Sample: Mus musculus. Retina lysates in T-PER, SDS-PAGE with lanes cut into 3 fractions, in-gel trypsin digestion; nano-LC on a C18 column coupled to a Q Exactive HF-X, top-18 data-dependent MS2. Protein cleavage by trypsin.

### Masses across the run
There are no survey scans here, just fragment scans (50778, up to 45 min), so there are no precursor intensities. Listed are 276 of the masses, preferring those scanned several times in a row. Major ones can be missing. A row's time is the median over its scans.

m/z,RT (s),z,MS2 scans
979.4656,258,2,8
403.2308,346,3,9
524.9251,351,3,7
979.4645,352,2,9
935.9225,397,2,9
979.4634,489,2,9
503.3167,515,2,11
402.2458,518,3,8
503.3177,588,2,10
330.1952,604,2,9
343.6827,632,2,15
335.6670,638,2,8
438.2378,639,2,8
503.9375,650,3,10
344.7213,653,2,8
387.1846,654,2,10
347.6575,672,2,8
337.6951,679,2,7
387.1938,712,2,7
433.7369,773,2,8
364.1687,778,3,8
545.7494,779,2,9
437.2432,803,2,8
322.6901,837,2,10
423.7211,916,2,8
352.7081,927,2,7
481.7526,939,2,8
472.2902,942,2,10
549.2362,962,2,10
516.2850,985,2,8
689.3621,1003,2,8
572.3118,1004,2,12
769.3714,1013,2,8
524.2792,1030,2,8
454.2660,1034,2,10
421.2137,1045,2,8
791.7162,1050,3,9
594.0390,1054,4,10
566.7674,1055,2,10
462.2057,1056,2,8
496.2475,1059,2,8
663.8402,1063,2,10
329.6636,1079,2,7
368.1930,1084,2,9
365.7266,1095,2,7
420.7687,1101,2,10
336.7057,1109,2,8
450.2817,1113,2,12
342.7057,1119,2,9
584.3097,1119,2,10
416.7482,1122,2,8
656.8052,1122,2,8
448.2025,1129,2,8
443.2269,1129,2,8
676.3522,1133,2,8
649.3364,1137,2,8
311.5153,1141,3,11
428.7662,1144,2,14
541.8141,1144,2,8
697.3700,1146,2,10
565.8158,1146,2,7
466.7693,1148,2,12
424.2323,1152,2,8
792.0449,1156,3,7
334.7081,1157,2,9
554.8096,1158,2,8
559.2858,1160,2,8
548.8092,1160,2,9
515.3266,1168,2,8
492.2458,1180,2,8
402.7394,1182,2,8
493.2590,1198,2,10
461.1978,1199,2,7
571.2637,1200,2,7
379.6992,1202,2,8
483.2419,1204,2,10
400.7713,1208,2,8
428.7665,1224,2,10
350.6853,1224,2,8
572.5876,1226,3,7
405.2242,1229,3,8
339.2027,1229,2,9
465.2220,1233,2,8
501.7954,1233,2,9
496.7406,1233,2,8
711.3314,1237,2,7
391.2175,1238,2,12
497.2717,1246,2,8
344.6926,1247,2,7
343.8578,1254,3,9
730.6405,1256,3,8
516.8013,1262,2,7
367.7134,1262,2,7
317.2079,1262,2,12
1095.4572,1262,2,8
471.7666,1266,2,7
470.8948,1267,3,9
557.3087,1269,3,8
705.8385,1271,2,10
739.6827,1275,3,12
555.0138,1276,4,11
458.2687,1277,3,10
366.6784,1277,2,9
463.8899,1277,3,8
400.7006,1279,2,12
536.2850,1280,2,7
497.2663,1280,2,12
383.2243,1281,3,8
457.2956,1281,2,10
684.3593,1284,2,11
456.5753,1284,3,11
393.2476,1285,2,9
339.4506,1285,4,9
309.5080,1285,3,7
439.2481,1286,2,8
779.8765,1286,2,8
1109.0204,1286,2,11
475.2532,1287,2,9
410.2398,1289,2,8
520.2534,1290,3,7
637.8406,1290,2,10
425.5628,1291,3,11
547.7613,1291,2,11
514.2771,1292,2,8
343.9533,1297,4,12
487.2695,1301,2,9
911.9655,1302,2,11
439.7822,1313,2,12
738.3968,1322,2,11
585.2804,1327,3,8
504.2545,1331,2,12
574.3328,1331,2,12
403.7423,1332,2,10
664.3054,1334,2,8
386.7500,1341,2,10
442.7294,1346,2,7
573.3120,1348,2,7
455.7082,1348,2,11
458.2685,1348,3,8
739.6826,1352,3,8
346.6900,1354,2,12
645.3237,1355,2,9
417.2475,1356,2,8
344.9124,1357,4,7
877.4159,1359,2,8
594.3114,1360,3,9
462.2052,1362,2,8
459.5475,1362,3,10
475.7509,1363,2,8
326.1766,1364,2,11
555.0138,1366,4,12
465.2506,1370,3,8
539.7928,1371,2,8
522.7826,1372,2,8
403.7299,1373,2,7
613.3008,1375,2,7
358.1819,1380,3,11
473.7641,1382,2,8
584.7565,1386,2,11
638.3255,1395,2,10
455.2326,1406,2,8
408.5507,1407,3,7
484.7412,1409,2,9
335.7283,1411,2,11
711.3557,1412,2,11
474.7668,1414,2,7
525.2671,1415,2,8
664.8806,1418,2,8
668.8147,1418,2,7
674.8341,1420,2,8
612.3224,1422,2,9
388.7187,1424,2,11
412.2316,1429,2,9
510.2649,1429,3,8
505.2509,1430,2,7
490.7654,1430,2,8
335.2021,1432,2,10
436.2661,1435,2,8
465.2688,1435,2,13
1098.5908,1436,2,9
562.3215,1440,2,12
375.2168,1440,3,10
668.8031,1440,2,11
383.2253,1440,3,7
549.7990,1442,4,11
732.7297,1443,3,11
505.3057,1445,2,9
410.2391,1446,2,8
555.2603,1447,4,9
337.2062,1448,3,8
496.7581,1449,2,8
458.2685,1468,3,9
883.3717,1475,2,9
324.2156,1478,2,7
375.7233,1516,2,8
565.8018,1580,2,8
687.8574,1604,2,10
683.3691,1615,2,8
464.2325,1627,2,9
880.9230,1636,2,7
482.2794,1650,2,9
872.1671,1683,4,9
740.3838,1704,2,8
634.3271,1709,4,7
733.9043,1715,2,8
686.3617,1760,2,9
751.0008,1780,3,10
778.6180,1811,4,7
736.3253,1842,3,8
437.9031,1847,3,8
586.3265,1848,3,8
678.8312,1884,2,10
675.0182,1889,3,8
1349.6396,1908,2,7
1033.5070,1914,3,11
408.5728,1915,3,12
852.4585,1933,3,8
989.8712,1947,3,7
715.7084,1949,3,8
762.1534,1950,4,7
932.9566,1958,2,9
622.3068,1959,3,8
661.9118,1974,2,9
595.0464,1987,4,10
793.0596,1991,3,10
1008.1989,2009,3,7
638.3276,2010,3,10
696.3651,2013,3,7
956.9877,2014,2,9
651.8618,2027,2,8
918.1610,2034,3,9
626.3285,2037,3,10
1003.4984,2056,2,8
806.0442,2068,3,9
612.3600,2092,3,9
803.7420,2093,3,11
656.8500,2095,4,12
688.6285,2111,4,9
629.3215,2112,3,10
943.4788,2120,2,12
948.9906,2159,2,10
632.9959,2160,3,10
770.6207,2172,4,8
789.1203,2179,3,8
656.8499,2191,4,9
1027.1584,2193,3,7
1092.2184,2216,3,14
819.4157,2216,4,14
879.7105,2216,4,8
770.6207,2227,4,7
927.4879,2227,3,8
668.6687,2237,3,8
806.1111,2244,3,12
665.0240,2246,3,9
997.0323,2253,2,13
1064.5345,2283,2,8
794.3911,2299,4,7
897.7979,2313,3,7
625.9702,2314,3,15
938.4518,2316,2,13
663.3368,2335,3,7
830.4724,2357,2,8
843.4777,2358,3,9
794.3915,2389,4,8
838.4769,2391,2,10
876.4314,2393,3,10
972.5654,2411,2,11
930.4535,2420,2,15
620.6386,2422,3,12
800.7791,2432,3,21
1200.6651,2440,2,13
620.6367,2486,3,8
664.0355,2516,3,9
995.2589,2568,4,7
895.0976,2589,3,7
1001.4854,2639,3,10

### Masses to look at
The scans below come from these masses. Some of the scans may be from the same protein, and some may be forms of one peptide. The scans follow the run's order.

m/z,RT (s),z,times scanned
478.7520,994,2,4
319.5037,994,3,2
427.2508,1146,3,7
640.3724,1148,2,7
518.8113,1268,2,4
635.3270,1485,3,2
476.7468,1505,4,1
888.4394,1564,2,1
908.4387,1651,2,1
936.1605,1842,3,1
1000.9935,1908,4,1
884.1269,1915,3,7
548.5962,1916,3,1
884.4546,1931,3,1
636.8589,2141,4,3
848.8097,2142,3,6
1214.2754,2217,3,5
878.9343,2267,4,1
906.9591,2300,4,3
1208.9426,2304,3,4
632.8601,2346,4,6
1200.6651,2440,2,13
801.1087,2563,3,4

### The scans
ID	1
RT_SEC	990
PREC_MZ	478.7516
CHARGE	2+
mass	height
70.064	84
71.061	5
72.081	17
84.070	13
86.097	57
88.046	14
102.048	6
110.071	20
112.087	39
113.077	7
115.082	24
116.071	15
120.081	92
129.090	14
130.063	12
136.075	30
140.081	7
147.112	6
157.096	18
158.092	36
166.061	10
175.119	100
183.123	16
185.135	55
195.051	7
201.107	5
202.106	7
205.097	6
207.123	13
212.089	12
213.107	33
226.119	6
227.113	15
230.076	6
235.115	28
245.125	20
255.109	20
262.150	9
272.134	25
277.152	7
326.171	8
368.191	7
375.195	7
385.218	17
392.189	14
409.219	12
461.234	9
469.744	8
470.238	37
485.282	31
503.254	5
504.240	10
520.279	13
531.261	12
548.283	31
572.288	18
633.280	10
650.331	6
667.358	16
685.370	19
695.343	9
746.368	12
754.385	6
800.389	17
Annotation: {"175.119": "y1", "262.150": "y2", "409.219": "y3", "572.288": "y4", "685.370": "y5", "800.389": "y6", "272.134": "b2", "385.218": "b3", "548.283": "b4", "695.343": "b5", "158.092": "y1-NH3", "245.125": "y2-NH3", "392.189": "y3-NH3", "667.358": "y5-H2O", "255.109": "b2-NH3", "368.191": "b3-NH3", "531.261": "b4-NH3", "469.744": "precursor-H2O 2+", "470.238": "precursor-NH3 2+", "277.152": "internal LY", "86.097": "immonium L/I", "112.087": "immonium R-NH3", "120.081": "immonium F", "136.075": "immonium Y"}
Best hit: RDLYFSR [99%]

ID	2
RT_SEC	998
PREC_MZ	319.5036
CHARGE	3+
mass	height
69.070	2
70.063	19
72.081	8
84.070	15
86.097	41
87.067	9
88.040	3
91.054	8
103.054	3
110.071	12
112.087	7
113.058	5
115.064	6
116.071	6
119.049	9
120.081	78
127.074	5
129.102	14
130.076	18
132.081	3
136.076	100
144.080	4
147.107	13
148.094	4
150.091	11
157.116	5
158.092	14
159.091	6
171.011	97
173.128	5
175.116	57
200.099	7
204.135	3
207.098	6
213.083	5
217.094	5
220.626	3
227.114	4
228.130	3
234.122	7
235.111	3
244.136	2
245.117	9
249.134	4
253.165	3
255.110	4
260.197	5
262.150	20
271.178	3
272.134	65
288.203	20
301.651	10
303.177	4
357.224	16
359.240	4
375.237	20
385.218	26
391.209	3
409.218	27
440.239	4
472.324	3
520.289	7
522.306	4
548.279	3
Same neutral mass as scan 1, in a different charge state and at about the same time. The peaks in common include that scan's b2, b3, b4, y1, y2 and y3.
Annotation: {"175.116": "y1", "262.150": "y2", "409.218": "y3", "272.134": "b2", "385.218": "b3", "548.279": "b4", "158.092": "y1-NH3", "391.209": "y3-H2O", "255.110": "b2-NH3", "244.136": "a2", "357.224": "a3", "520.289": "a4", "86.097": "immonium L/I", "88.040": "immonium D", "112.087": "immonium R-NH3", "120.081": "immonium F", "136.076": "immonium Y"}
Best hit: RDLYFSR [99%]

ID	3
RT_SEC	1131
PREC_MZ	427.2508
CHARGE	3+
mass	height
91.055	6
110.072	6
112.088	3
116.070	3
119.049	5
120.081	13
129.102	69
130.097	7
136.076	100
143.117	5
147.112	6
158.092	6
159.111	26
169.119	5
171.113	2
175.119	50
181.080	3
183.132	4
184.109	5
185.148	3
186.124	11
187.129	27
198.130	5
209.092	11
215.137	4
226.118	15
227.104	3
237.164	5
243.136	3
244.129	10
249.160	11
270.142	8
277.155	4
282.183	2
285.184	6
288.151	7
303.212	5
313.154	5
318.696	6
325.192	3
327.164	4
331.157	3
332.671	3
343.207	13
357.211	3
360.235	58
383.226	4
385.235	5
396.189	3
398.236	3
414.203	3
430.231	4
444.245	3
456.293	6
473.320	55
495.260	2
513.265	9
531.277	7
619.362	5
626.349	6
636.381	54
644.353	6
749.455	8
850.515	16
Annotation: {"175.119": "y1", "303.212": "y2", "360.235": "y3", "473.320": "y4", "237.164": "y4 2+", "636.381": "y5", "318.696": "y5 2+", "749.455": "y6", "850.515": "y7", "244.129": "b2", "331.157": "b3", "430.231": "b4", "531.277": "b5", "644.353": "b6", "158.092": "y1-NH3", "343.207": "y3-NH3", "456.293": "y4-NH3", "619.362": "y5-NH3", "226.118": "b2-H2O", "227.104": "b2-NH3", "313.154": "b3-H2O", "513.265": "b5-H2O", "626.349": "b6-H2O", "143.117": "internal LG-CO", "171.113": "internal LG", "186.124": "internal GK", "215.137": "internal TI", "249.160": "internal IY-CO", "277.155": "internal IY", "112.088": "immonium R-NH3", "136.076": "immonium Y"}
Best hit: DKSVTIYLGKR [95%]

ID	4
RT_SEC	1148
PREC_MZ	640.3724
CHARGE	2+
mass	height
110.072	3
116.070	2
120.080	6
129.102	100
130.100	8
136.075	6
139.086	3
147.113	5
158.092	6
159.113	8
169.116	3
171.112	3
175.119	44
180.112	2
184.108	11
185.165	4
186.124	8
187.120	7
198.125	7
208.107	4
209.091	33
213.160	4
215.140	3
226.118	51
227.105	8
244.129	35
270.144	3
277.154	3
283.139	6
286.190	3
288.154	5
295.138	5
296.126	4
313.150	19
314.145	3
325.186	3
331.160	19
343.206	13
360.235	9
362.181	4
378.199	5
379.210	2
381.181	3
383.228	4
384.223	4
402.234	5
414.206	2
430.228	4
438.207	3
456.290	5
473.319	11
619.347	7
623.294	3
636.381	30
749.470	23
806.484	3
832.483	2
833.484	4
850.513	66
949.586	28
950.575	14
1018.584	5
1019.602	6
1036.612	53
The same neutral mass as scan 3, in a different charge state and at about the same time. Shared peaks include that scan's b3, b4, y1, y3, y4, y5, y6 and y7.
Annotation: {"175.119": "y1", "360.235": "y3", "473.319": "y4", "636.381": "y5", "749.470": "y6", "850.513": "y7", "949.586": "y8", "1036.612": "y9", "244.129": "b2", "331.160": "b3", "430.228": "b4", "158.092": "y1-NH3", "286.190": "y2-NH3", "343.206": "y3-NH3", "456.290": "y4-NH3", "833.484": "y7-NH3", "226.118": "b2-H2O", "227.105": "b2-NH3", "313.150": "b3-H2O", "402.234": "a4", "171.112": "internal LG", "186.124": "internal GK", "215.140": "internal TI", "270.144": "internal SVT-H2O", "277.154": "internal IY", "288.154": "internal SVT", "378.199": "internal TIY", "136.075": "immonium Y"}
Best hit: DKSVTIYLGKR [99%]

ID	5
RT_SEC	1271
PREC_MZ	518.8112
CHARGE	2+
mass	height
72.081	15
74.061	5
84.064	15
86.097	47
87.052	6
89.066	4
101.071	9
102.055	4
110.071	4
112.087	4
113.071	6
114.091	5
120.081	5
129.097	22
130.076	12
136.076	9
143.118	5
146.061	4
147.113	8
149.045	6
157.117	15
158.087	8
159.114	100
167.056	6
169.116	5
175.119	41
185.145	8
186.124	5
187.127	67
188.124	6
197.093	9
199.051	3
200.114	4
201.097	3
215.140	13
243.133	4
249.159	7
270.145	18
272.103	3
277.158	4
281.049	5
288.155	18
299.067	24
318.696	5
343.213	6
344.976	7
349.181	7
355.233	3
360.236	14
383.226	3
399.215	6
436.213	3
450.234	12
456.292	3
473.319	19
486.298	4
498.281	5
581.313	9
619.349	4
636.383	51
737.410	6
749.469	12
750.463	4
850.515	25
Compared with scan 4, the neutral mass is about 243.12 Da lighter. Shared peaks include scan 4's y1, y3, y4, y5, y6 and y7.
Annotation: {"175.119": "y1", "360.236": "y3", "473.319": "y4", "636.383": "y5", "318.696": "y5 2+", "749.469": "y6", "850.515": "y7", "288.155": "b3", "343.213": "y3-NH3", "456.292": "y4-NH3", "270.145": "b3-H2O", "383.226": "b4-H2O", "159.114": "a2", "186.124": "internal GK", "215.140": "internal TI", "72.081": "immonium V", "74.061": "immonium T", "86.097": "immonium L/I", "112.087": "immonium R-NH3", "136.076": "immonium Y"}
Best hit: SVTIYLGKR [99%]

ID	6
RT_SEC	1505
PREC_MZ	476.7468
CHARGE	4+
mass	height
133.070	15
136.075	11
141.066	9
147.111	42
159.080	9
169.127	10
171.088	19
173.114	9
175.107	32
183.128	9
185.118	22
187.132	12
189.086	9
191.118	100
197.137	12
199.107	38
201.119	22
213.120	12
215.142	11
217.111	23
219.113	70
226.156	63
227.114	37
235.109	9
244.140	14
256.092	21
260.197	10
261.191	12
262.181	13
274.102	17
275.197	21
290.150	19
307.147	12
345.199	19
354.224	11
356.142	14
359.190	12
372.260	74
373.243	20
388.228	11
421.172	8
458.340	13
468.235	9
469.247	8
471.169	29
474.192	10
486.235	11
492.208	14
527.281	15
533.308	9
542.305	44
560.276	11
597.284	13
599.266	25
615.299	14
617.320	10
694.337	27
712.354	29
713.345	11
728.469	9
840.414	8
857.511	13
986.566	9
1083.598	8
Annotation: {"147.111": "y1", "372.260": "y3", "728.469": "y6", "857.511": "y7", "1083.598": "y9", "542.305": "y9 2+", "219.113": "b2", "290.150": "b3", "492.208": "b5", "533.308": "y9-H2O 2+", "474.192": "b5-H2O", "191.118": "a2", "256.092": "internal ASD-H2O", "274.102": "internal ASD", "421.172": "internal FASD", "471.169": "internal DPEE", "599.266": "internal PEEDK", "712.354": "internal PEEDKI"}
Best hit: AFASDITDPEEDKIPKK [99%]

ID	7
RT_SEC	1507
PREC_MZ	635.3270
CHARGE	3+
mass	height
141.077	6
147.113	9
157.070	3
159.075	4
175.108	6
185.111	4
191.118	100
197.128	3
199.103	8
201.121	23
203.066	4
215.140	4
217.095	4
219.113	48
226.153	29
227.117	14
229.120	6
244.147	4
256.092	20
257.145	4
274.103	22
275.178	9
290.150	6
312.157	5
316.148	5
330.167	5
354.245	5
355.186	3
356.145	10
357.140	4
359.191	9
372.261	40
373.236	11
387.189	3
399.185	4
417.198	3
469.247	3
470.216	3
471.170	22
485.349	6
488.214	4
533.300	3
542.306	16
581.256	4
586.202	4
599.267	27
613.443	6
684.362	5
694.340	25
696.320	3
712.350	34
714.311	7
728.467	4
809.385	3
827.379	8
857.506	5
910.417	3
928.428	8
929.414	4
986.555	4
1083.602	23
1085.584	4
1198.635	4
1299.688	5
Same neutral mass as scan 6, in a different charge state and at about the same time. Recurring here: that scan's b2, b3, y1, y3, y6, y7, y9 and y9 2+.
Annotation: {"147.113": "y1", "372.261": "y3", "485.349": "y4", "613.443": "y5", "728.467": "y6", "857.506": "y7", "986.555": "y8", "1083.602": "y9", "542.306": "y9 2+", "1198.635": "y10", "1299.688": "y11", "219.113": "b2", "290.150": "b3", "533.300": "y9-H2O 2+", "191.118": "a2", "159.075": "internal AS", "197.128": "internal IT-H2O", "201.121": "internal DI-CO", "203.066": "internal SD", "215.140": "internal IT", "226.153": "internal PK", "229.120": "internal DI", "256.092": "internal ASD-H2O", "274.103": "internal ASD", "312.157": "internal DIT-H2O", "316.148": "internal SDI", "330.167": "internal DIT", "356.145": "internal PEE", "387.189": "internal ASDI", "417.198": "internal SDIT", "471.170": "internal DPEE", "599.267": "internal PEEDK", "712.350": "internal PEEDKI"}
Best hit: AFASDITDPEEDKIPKK [99%]

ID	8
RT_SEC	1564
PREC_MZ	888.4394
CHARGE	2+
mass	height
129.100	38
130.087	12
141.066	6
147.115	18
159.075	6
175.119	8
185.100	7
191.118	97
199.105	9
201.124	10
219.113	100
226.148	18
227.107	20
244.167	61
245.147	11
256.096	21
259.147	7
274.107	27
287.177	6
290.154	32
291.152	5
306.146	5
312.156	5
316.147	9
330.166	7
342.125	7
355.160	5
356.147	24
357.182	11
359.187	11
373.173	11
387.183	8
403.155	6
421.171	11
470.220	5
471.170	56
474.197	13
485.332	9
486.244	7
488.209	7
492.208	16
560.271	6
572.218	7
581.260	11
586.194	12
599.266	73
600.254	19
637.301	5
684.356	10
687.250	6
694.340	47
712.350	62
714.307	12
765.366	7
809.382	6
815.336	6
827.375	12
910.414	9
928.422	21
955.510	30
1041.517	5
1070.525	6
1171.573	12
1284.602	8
Relative to scan 6, the neutral mass is about 128.09 Da lighter. Shared peaks include that scan's b2, b3, b5 and y1. Moved by the same mass: that scan's y3 to 244.167 (y2 here), y9 to 955.510 (y8 here).
Annotation: {"147.115": "y1", "244.167": "y2", "955.510": "y8", "1070.525": "y9", "1171.573": "y10", "219.113": "b2", "290.154": "b3", "492.208": "b5", "130.087": "y1-NH3", "474.197": "b5-H2O", "191.118": "a2", "306.146": "internal FAS", "312.156": "internal DIT-H2O", "330.166": "internal DIT", "355.160": "internal EDK-H2O", "356.147": "internal PEE", "373.173": "internal EDK", "421.171": "internal FASD", "471.170": "internal DPEE", "599.266": "internal PEEDK", "712.350": "internal PEEDKI"}
Best hit: AFASDITDPEEDKIPK [99%]

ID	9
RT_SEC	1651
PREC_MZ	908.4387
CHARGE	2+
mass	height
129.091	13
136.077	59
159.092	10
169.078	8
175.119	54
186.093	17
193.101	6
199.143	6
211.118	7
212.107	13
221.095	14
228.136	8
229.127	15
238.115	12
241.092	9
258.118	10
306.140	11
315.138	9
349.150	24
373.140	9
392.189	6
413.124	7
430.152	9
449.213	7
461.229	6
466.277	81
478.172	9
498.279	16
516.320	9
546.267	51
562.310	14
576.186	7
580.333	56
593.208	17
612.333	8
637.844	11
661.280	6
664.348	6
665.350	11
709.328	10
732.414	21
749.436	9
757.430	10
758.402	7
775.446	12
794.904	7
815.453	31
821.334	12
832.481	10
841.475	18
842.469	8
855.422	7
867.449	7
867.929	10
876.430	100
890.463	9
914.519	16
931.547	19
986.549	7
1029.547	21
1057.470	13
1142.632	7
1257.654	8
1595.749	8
Annotation: {"175.119": "y1", "749.436": "y6", "498.279": "y8 2+", "612.333": "y10 2+", "221.095": "b2", "349.150": "b3", "821.334": "b7", "562.310": "y4-NH3", "732.414": "y6-NH3", "832.481": "y7-CH4SO", "931.547": "y8-CH4SO", "466.277": "y8-CH4SO 2+", "580.333": "y10-CH4SO 2+", "576.186": "b5-NH3", "136.077": "immonium Y"}
Best hit: YGQEDIDVM[Oxidation]GLTFRR [90%]

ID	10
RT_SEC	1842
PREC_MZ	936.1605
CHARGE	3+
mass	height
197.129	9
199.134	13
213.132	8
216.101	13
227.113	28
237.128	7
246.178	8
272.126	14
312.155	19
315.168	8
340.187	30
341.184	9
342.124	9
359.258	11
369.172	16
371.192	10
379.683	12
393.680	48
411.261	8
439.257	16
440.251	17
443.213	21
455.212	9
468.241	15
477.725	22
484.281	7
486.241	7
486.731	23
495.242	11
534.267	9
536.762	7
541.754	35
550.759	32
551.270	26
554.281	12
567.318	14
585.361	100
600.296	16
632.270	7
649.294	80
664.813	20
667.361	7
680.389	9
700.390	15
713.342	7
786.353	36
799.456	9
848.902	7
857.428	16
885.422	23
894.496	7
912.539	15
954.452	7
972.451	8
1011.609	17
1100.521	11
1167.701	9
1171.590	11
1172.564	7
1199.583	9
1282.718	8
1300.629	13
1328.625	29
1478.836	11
Annotation: {"246.178": "y2", "585.361": "y5", "700.390": "y6", "799.456": "y7", "912.539": "y8", "1011.609": "y9", "1167.701": "y11", "1282.718": "y12", "1478.836": "y14", "534.267": "b4", "649.294": "b5", "786.353": "b6", "393.680": "b6 2+", "885.422": "b7", "443.213": "b7 2+", "972.451": "b8", "486.731": "b8 2+", "1100.521": "b9", "550.759": "b9 2+", "1199.583": "b10", "600.296": "b10 2+", "1328.625": "b11", "664.813": "b11 2+", "713.342": "b12 2+", "848.902": "b15 2+", "632.270": "b5-NH3", "954.452": "b8-H2O", "477.725": "b8-H2O 2+", "541.754": "b9-H2O 2+", "857.428": "a7", "1171.590": "a10", "1300.629": "a11", "197.129": "internal PV", "272.126": "internal VDG", "312.155": "internal PVD", "315.168": "internal VSQ", "340.187": "internal PEL", "371.192": "internal VDGV", "439.257": "internal PELV", "455.212": "internal DPEL"}
Best hit: RDYVDHVSQVEPVDGVVLVDPELVK [99%]

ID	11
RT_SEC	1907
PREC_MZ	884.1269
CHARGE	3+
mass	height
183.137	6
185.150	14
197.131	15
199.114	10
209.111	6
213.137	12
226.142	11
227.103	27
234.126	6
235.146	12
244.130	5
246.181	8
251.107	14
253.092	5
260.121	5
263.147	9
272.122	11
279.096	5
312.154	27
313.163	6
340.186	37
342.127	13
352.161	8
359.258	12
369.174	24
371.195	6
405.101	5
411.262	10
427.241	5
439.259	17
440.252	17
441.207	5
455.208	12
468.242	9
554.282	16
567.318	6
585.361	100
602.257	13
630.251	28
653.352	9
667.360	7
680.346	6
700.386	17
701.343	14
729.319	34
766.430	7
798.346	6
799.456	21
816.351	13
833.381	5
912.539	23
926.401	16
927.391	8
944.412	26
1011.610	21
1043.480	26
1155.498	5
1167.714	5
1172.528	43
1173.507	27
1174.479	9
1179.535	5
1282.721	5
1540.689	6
Relative to scan 10, this peptide measures about 156.10 Da lighter. The peaks in common include scan 10's y2, y5, y6, y7, y8, y9 and y12. Moved by the same mass: that scan's b6 to 630.251 (b5 here), b7 to 729.319 (b6 here), b8 to 816.351 (b7 here), b9 to 944.412 (b8 here), b10 to 1043.480 (b9 here).
Annotation: {"246.181": "y2", "585.361": "y5", "700.386": "y6", "799.456": "y7", "912.539": "y8", "1011.610": "y9", "1282.721": "y12", "279.096": "b2", "630.251": "b5", "729.319": "b6", "816.351": "b7", "944.412": "b8", "1043.480": "b9", "1172.528": "b10", "1540.689": "b14", "798.346": "b7-H2O", "926.401": "b8-H2O", "927.391": "b8-NH3", "1155.498": "b10-NH3", "602.257": "a5", "227.103": "internal EP", "253.092": "internal DH", "272.122": "internal VDG", "312.154": "internal PVD", "340.186": "internal PEL", "342.127": "internal DPE", "352.161": "internal VDH", "369.174": "internal PVDG", "371.195": "internal VDGV", "468.242": "internal PVDGV", "567.318": "internal PVDGVV"}
Best hit: DYVDHVSQVEPVDGVVLVDPELVK [99%]

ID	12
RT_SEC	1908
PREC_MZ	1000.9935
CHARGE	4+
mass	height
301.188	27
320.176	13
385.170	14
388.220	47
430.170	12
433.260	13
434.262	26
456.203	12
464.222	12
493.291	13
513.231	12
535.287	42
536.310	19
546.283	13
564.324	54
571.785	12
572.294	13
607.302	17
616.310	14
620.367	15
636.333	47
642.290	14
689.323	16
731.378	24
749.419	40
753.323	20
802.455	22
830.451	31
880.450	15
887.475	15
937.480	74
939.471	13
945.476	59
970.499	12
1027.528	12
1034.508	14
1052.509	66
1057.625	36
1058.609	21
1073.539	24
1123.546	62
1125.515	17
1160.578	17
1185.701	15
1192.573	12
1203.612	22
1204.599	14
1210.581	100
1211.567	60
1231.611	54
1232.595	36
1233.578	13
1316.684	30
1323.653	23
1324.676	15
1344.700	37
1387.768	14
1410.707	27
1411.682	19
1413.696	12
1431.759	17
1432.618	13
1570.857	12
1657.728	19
Annotation: {"434.262": "y4", "620.367": "y6", "1057.625": "y10", "1387.768": "y13", "493.291": "b4", "564.324": "b5", "887.475": "b8", "1034.508": "b9", "1413.696": "b13", "830.451": "y8-NH3", "970.499": "y17-NH3 2+", "1027.528": "b10-CH4SO"}
Best hit: KVQHAPPEM[Oxidation]GPQPSAEASWQFFM[Oxidation]SDKPLNLSVSLSK [90%]
Probably mixed in: YRLPSNVDQSALSC[Carbamidomethyl]SLSADGMLTFSGPK (3+, m/z 1001.15): y3 301.188, y4 388.220, y5 535.287, y6 636.333, y7 749.419, y9 937.480, b8 945.476, y10 1052.509, b9 1073.539, y11 1123.546, b10 1160.578, y12 1210.581, b11 1231.611, y13 1323.653, b12 1344.700

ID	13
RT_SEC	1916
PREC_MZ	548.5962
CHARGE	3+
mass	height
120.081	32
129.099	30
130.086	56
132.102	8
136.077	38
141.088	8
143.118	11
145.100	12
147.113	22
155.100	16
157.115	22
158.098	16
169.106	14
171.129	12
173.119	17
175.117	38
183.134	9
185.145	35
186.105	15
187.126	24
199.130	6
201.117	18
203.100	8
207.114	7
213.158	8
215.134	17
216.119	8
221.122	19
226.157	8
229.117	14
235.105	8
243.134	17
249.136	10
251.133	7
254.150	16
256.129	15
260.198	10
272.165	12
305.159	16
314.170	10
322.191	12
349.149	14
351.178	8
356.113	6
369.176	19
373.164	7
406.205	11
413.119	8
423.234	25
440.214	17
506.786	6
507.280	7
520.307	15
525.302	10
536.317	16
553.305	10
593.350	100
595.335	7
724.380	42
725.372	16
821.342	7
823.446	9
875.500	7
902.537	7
Annotation: {"175.117": "y1", "322.191": "y2", "423.234": "y3", "536.317": "y4", "724.380": "y6", "823.446": "y7", "349.149": "b3", "305.159": "y2-NH3", "406.205": "y3-NH3", "120.081": "immonium F", "136.077": "immonium Y"}
Best hit: YGQEDIDVMGLTFR [99%]

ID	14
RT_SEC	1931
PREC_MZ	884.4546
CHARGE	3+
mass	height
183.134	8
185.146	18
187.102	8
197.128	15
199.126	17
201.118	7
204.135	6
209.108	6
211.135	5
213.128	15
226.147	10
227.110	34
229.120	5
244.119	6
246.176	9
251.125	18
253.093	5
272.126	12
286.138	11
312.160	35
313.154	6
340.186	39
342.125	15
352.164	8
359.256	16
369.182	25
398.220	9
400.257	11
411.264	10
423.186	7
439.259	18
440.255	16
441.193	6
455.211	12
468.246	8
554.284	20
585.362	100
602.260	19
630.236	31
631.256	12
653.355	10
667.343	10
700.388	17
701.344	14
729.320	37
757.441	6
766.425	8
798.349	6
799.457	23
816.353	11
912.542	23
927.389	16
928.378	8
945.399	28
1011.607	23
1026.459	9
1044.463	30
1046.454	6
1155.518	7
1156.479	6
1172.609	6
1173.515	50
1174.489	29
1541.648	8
Compared with scan 11, this peptide measures about 0.98 Da heavier. Recurring here: scan 11's b6, b7, y5, y6, y7, y8 and y9. Shifted by that mass: that scan's b8 to 945.399, b9 to 1044.463, b10 to 1173.515.
Annotation: {"585.362": "y5", "700.388": "y6", "799.457": "y7", "912.542": "y8", "1011.607": "y9", "729.320": "b6", "816.353": "b7", "945.399": "b8", "1044.463": "b9", "1173.515": "b10", "798.349": "b7-H2O", "927.389": "b8-H2O", "928.378": "b8-NH3", "1026.459": "b9-H2O", "1156.479": "b10-NH3", "272.126": "internal VDG", "340.186": "internal PEL", "352.164": "internal VDH", "455.211": "internal Q[Deamidated]VEP", "468.246": "internal PVDGV"}
Best hit: DYVDHVSQ[Deamidated]VEPVDGVVLVDPELVK [90%]

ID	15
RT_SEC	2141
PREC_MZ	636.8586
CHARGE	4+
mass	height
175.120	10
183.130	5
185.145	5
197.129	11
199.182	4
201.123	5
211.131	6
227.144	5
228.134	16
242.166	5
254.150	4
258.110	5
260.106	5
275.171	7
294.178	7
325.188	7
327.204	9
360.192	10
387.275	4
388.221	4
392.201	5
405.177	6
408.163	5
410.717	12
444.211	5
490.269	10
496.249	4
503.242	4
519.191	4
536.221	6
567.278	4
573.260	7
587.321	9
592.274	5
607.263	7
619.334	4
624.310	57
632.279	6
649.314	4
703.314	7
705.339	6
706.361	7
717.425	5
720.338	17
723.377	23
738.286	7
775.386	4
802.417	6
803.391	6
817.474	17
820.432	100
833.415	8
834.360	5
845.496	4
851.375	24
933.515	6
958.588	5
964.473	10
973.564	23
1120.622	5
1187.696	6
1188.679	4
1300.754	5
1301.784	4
Annotation: {"845.496": "y7", "958.588": "y8", "1187.696": "y10", "817.474": "y14 2+", "228.134": "b2", "327.204": "b3", "490.269": "b4", "587.321": "b5"}
Best hit: VQVYPPVGAM[Oxidation]SVLTQLQESLLKK [90%]

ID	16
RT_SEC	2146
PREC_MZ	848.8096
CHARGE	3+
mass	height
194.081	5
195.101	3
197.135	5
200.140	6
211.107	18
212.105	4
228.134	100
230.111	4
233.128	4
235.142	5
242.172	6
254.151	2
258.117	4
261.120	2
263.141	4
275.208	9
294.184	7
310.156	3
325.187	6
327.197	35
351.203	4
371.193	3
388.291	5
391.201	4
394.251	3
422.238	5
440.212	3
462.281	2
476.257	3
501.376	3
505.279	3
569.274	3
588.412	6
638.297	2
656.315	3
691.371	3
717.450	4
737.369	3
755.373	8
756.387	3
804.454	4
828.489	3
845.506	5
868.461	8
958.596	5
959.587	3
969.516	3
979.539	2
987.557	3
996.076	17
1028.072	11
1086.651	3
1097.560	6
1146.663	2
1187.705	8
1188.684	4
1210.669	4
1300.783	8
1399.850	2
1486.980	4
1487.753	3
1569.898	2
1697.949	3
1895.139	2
The same neutral mass as scan 15, at another charge and at about the same time. Shared peaks include that scan's b2, y7, y8 and y10.
Annotation: {"275.208": "y2", "388.291": "y3", "501.376": "y4", "588.412": "y5", "717.450": "y6", "845.506": "y7", "958.596": "y8", "1086.651": "y9", "1187.705": "y10", "1300.783": "y11", "1399.850": "y12", "1028.072": "y19 2+", "228.134": "b2", "828.489": "y7-NH3", "996.076": "y19-CH4SO 2+", "211.107": "b2-NH3", "200.140": "a2", "230.111": "internal TQ", "235.142": "internal VY-CO", "254.151": "internal PVG", "263.141": "internal VY", "325.187": "internal PVGA", "351.203": "internal PPVG", "371.193": "internal LQE", "422.238": "internal PPVGA", "569.274": "internal PPVGAM[Oxidation]"}
Best hit: VQVYPPVGAM[Oxidation]SVLTQLQESLLKK [99%]

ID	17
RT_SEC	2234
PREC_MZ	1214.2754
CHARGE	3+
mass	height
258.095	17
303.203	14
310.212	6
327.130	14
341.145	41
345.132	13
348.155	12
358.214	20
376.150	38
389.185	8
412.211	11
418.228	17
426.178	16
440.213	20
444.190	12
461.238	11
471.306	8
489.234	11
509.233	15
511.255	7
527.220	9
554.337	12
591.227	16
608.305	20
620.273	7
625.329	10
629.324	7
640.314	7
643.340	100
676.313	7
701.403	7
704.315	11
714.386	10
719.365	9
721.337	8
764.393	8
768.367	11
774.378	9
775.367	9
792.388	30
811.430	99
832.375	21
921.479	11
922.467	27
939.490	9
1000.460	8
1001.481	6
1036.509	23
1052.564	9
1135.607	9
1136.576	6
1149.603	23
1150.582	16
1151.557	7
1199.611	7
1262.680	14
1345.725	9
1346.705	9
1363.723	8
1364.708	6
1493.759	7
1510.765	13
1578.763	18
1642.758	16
Annotation: {"303.203": "y3", "418.228": "y4", "643.340": "y6", "714.386": "y7", "811.430": "y8", "939.490": "y9", "1052.564": "y10", "1199.611": "y11", "629.324": "b6", "792.388": "b7", "1036.509": "b9", "1149.603": "b10", "1262.680": "b11", "1363.723": "b12", "625.329": "y6-H2O", "921.479": "y9-H2O", "922.467": "y9-NH3", "461.238": "y9-H2O 2+", "1135.607": "y11-CH4SO", "511.255": "b5-NH3", "774.378": "b7-H2O", "775.367": "b7-NH3", "1345.725": "b12-H2O", "1346.705": "b12-NH3", "1493.759": "b13-NH3", "764.393": "a7", "341.145": "internal PQD", "358.214": "internal PFL", "376.150": "internal PDY", "389.185": "internal M[Oxidation]LQ", "440.213": "internal PQDV", "444.190": "internal PC[Carbamidomethyl]SV", "489.234": "internal PDYL", "509.233": "internal PAPQD", "591.227": "internal PC[Carbamidomethyl]SVM[Oxidation]", "608.305": "internal PAPQDV"}
Best hit: KLGDNTYPFLLTFPDYLPC[Carbamidomethyl]SVM[Oxidation]LQPAPQDVGK [90%]

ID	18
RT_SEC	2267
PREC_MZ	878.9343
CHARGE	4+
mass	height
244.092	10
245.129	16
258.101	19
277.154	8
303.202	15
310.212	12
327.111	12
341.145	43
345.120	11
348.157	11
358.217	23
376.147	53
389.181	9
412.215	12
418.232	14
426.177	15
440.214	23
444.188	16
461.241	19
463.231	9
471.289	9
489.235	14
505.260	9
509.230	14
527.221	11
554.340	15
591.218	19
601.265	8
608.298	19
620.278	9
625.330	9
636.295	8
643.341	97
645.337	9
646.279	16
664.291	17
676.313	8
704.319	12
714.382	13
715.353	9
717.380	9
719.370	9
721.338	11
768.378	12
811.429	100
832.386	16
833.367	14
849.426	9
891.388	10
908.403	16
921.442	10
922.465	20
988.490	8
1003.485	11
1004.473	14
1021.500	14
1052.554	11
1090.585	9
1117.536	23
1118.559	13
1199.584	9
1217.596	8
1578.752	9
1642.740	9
Relative to scan 17, the neutral mass is about 128.10 Da lighter. Recurring here: scan 17's y3, y4, y6, y7, y8 and y10. Moved by the same mass: scan 17's b7 to 664.291 (b6 here), b9 to 908.403 (b8 here), b10 to 1021.500 (b9 here).
Annotation: {"303.202": "y3", "418.232": "y4", "643.341": "y6", "714.382": "y7", "811.429": "y8", "1052.554": "y10", "664.291": "b6", "908.403": "b8", "1021.500": "b9", "625.330": "y6-H2O", "922.465": "y9-NH3", "461.241": "y9-H2O 2+", "646.279": "b6-H2O", "891.388": "b8-NH3", "1003.485": "b9-H2O", "1004.473": "b9-NH3", "1117.536": "b10-NH3", "1217.596": "b11-H2O", "636.295": "a6", "244.092": "internal QD", "245.129": "internal PF", "277.154": "internal YL", "327.111": "internal PC[Carbamidomethyl]S-H2O", "341.145": "internal PQD", "345.120": "internal PC[Carbamidomethyl]S", "376.147": "internal PDY", "440.214": "internal PQDV", "444.188": "internal PC[Carbamidomethyl]SV", "489.235": "internal PDYL"}
Best hit: LGDNTYPFLLTFPDYLPC[Carbamidomethyl]SVM[Oxidation]LQPAPQDVGK [90%]

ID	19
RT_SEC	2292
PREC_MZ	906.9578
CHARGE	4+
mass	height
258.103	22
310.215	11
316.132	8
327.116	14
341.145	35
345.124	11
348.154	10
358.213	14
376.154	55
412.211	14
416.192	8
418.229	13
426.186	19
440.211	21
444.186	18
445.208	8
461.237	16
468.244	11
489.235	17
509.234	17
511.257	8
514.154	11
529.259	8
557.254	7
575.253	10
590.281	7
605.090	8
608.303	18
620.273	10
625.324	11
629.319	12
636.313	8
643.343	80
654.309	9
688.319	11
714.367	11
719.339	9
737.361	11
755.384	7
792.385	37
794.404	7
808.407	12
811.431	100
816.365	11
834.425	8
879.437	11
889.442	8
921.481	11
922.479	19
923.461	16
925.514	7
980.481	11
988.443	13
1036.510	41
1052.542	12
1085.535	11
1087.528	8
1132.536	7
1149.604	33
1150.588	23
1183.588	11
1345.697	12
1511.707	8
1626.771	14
Compared with scan 17, this peptide measures about 16.00 Da lighter. Shared peaks include scan 17's b6, b7, b9, b10, y4, y6 and y8.
Annotation: {"418.229": "y4", "643.343": "y6", "714.367": "y7", "811.431": "y8", "1626.771": "y15", "629.319": "b6", "792.385": "b7", "889.442": "b8", "1036.510": "b9", "1149.604": "b10", "529.259": "y5-NH3", "625.324": "y6-H2O", "794.404": "y8-NH3", "921.481": "y9-H2O", "922.479": "y9-NH3", "461.237": "y9-H2O 2+", "1511.707": "y14-H2O", "511.257": "b5-NH3", "1345.697": "b12-H2O", "341.145": "internal PQD", "345.124": "internal PC[Carbamidomethyl]S", "358.213": "internal PFL", "440.211": "internal PQDV", "489.235": "internal PDYL", "509.234": "internal PAPQD", "608.303": "internal PAPQDV", "688.319": "internal PC[Carbamidomethyl]SVML"}
Best hit: KLGDNTYPFLLTFPDYLPC[Carbamidomethyl]SVMLQPAPQDVGK [90%]

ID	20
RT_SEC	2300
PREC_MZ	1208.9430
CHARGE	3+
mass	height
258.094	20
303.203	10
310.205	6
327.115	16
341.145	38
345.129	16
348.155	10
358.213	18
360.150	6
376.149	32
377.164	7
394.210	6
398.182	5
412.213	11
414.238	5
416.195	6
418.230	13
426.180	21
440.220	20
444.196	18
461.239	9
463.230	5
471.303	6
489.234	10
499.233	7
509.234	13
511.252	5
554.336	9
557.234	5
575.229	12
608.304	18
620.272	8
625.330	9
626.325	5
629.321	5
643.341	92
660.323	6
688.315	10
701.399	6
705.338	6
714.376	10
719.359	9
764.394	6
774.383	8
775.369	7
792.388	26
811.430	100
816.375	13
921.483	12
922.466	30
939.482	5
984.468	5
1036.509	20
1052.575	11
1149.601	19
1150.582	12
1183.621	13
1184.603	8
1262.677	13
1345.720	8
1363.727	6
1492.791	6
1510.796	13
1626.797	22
The same neutral mass as scan 19, at another charge and at about the same time. Recurring here: scan 19's b7, b9, b10, y4, y6, y7, y8 and y15.
Annotation: {"303.203": "y3", "418.230": "y4", "643.341": "y6", "714.376": "y7", "811.430": "y8", "939.482": "y9", "1052.575": "y10", "1183.621": "y11", "1626.797": "y15", "414.238": "b4", "629.321": "b6", "792.388": "b7", "1036.509": "b9", "1149.601": "b10", "1262.677": "b11", "1363.727": "b12", "1510.796": "b13", "625.330": "y6-H2O", "921.483": "y9-H2O", "922.466": "y9-NH3", "461.239": "y9-H2O 2+", "511.252": "b5-NH3", "774.383": "b7-H2O", "775.369": "b7-NH3", "1345.720": "b12-H2O", "1492.791": "b13-H2O", "764.394": "a7", "341.145": "internal PQD", "358.213": "internal PFL", "376.149": "internal PDY", "394.210": "internal QPAP", "489.234": "internal PDYL", "509.234": "internal PAPQD", "575.229": "internal PC[Carbamidomethyl]SVM", "608.304": "internal PAPQDV", "688.315": "internal PC[Carbamidomethyl]SVML"}
Best hit: KLGDNTYPFLLTFPDYLPC[Carbamidomethyl]SVMLQPAPQDVGK [99%]

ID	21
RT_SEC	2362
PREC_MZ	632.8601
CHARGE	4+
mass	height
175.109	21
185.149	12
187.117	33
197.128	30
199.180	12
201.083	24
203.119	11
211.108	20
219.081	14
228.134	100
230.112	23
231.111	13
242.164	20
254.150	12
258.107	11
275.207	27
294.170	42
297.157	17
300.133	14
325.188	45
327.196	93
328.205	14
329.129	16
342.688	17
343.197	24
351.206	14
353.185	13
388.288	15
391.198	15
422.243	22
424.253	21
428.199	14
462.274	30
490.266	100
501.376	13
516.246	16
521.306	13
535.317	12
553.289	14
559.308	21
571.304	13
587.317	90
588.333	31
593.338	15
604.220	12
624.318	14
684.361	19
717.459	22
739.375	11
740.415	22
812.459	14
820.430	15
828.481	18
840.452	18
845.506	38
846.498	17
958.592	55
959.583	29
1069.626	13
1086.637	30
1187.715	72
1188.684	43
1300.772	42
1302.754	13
Against scan 15, this peptide measures about 15.99 Da lighter. The peaks in common include that scan's b2, b4, b5, y7, y8 and y10.
Annotation: {"275.207": "y2", "388.288": "y3", "501.376": "y4", "717.459": "y6", "845.506": "y7", "958.592": "y8", "1086.637": "y9", "1187.715": "y10", "1300.772": "y11", "228.134": "b2", "490.266": "b4", "587.317": "b5", "684.361": "b6", "840.452": "b8", "828.481": "y7-NH3", "1069.626": "y9-NH3", "535.317": "y9-NH3 2+", "211.108": "b2-NH3", "812.459": "a8", "197.128": "internal PV", "219.081": "internal MS", "230.112": "internal TQ", "254.150": "internal PVG", "258.107": "internal QE", "325.188": "internal PVGA", "343.197": "internal LTQ", "391.198": "internal QVY"}
Best hit: VQVYPPVGAMSVLTQLQESLLKK [99%]

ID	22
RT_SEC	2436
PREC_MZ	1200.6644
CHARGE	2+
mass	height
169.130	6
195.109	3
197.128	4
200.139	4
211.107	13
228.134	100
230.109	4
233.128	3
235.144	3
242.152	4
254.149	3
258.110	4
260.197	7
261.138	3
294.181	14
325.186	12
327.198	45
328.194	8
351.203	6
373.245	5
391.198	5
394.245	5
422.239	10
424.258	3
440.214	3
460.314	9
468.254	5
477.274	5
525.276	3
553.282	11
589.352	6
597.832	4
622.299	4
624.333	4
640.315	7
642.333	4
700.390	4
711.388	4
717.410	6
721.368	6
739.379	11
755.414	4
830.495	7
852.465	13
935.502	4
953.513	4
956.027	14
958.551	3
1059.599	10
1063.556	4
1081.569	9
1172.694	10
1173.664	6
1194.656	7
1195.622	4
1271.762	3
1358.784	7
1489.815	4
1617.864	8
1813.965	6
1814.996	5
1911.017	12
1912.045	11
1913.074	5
Compared with scan 21, this peptide measures about 128.10 Da lighter. Shared peaks include scan 21's b2. Shifted by that mass: that scan's y3 to 260.197 (y2 here), y6 to 589.352 (y5 here), y7 to 717.410 (y6 here), y8 to 830.495 (y7 here), y9 to 958.551 (y8 here).
Annotation: {"260.197": "y2", "460.314": "y4", "589.352": "y5", "717.410": "y6", "830.495": "y7", "958.551": "y8", "1059.599": "y9", "1172.694": "y10", "1271.762": "y11", "1358.784": "y12", "1489.815": "y13", "1617.864": "y15", "956.027": "y18 2+", "228.134": "b2", "327.198": "b3", "700.390": "y6-NH3", "211.107": "b2-NH3", "200.139": "a2", "197.128": "internal PV", "254.149": "internal PVG", "258.110": "internal QE", "294.181": "internal PPV", "325.186": "internal PVGA", "351.203": "internal PPVG", "391.198": "internal QVY", "422.239": "internal PPVGA"}
Best hit: VQVYPPVGAMSVLTQLQESLLK [99%]

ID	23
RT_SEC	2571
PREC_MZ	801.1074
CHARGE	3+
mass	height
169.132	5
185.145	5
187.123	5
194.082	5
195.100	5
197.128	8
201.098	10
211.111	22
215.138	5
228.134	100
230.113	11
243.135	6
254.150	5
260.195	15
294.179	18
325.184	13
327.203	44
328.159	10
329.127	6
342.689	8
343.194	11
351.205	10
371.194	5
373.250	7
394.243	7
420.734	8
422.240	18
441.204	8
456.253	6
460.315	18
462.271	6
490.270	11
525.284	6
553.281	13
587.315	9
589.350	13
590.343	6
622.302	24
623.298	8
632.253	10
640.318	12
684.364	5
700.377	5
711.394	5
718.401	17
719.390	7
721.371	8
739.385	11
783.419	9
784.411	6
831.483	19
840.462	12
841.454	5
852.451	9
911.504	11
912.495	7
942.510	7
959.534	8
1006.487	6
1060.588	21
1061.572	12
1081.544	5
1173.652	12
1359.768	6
Against scan 22, this peptide measures about 0.99 Da heavier. The peaks in common include that scan's b2, b3, y2, y4 and y5. Moved by the same mass: that scan's y6 to 718.401, y7 to 831.483, y8 to 959.534, y9 to 1060.588, y12 to 1359.768.
Annotation: {"260.195": "y2", "460.315": "y4", "589.350": "y5", "718.401": "y6", "831.483": "y7", "959.534": "y8", "1060.588": "y9", "1173.652": "y10", "1359.768": "y12", "228.134": "b2", "327.203": "b3", "490.270": "b4", "587.315": "b5", "684.364": "b6", "840.462": "b8", "911.504": "b9", "700.377": "y6-H2O", "942.510": "y8-NH3", "211.111": "b2-NH3", "462.271": "a4", "169.132": "internal PV-CO", "197.128": "internal PV", "215.138": "internal LT", "230.113": "internal TQ", "243.135": "internal LQ[Deamidated]", "254.150": "internal PVG", "294.179": "internal PPV", "325.184": "internal PVGA", "351.205": "internal PPVG", "371.194": "internal QLQ[Deamidated]", "422.240": "internal PPVGA", "553.281": "internal PPVGAM"}
Best hit: VQVYPPVGAMSVLTQLQ[Deamidated]ESLLK [98%]

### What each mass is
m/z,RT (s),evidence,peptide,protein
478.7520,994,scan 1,RDLYFSR,Sag
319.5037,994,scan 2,RDLYFSR,Sag
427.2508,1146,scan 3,DKSVTIYLGKR,Sag
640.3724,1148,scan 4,DKSVTIYLGKR,Sag
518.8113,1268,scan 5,SVTIYLGKR,Sag
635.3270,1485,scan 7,AFASDITDPEEDKIPKK,Sag
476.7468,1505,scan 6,AFASDITDPEEDKIPKK,Sag
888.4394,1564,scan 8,AFASDITDPEEDKIPK,Sag
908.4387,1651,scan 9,YGQEDIDVM[Oxidation]GLTFRR,Sag
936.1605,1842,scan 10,RDYVDHVSQVEPVDGVVLVDPELVK,Sag
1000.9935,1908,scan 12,KVQHAPPEM[Oxidation]GPQPSAEASWQFFM[Oxidation]SDKPLNLSVSLSK,Sag
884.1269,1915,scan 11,DYVDHVSQVEPVDGVVLVDPELVK,Sag
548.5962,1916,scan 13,YGQEDIDVMGLTFR,Sag
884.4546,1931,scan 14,DYVDHVSQ[Deamidated]VEPVDGVVLVDPELVK,Sag
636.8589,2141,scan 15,VQVYPPVGAM[Oxidation]SVLTQLQESLLKK,Sag
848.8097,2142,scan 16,VQVYPPVGAM[Oxidation]SVLTQLQESLLKK,Sag
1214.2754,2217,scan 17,KLGDNTYPFLLTFPDYLPC[Carbamidomethyl]SVM[Oxidation]LQPAPQDVGK,Sag
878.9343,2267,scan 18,LGDNTYPFLLTFPDYLPC[Carbamidomethyl]SVM[Oxidation]LQPAPQDVGK,Sag
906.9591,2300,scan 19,KLGDNTYPFLLTFPDYLPC[Carbamidomethyl]SVMLQPAPQDVGK,Sag
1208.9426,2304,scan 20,KLGDNTYPFLLTFPDYLPC[Carbamidomethyl]SVMLQPAPQDVGK,Sag
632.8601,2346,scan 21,VQVYPPVGAMSVLTQLQESLLKK,Sag
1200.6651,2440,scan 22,VQVYPPVGAMSVLTQLQESLLK,Sag
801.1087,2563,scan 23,VQVYPPVGAMSVLTQLQ[Deamidated]ESLLK,Sag

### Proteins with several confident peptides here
- Scans 1, 2, 3, 4, 5, 6, 7, 8, 9, 10, 11, 12, 13, 14, 15, 16, 17, 18, 19, 20, 21, 22 and 23: 14 peptides of S-arrestin (Sag, P20443). These scans cover residues 20-54, 68-142, 152-168 and 177-212 of its 403 residues.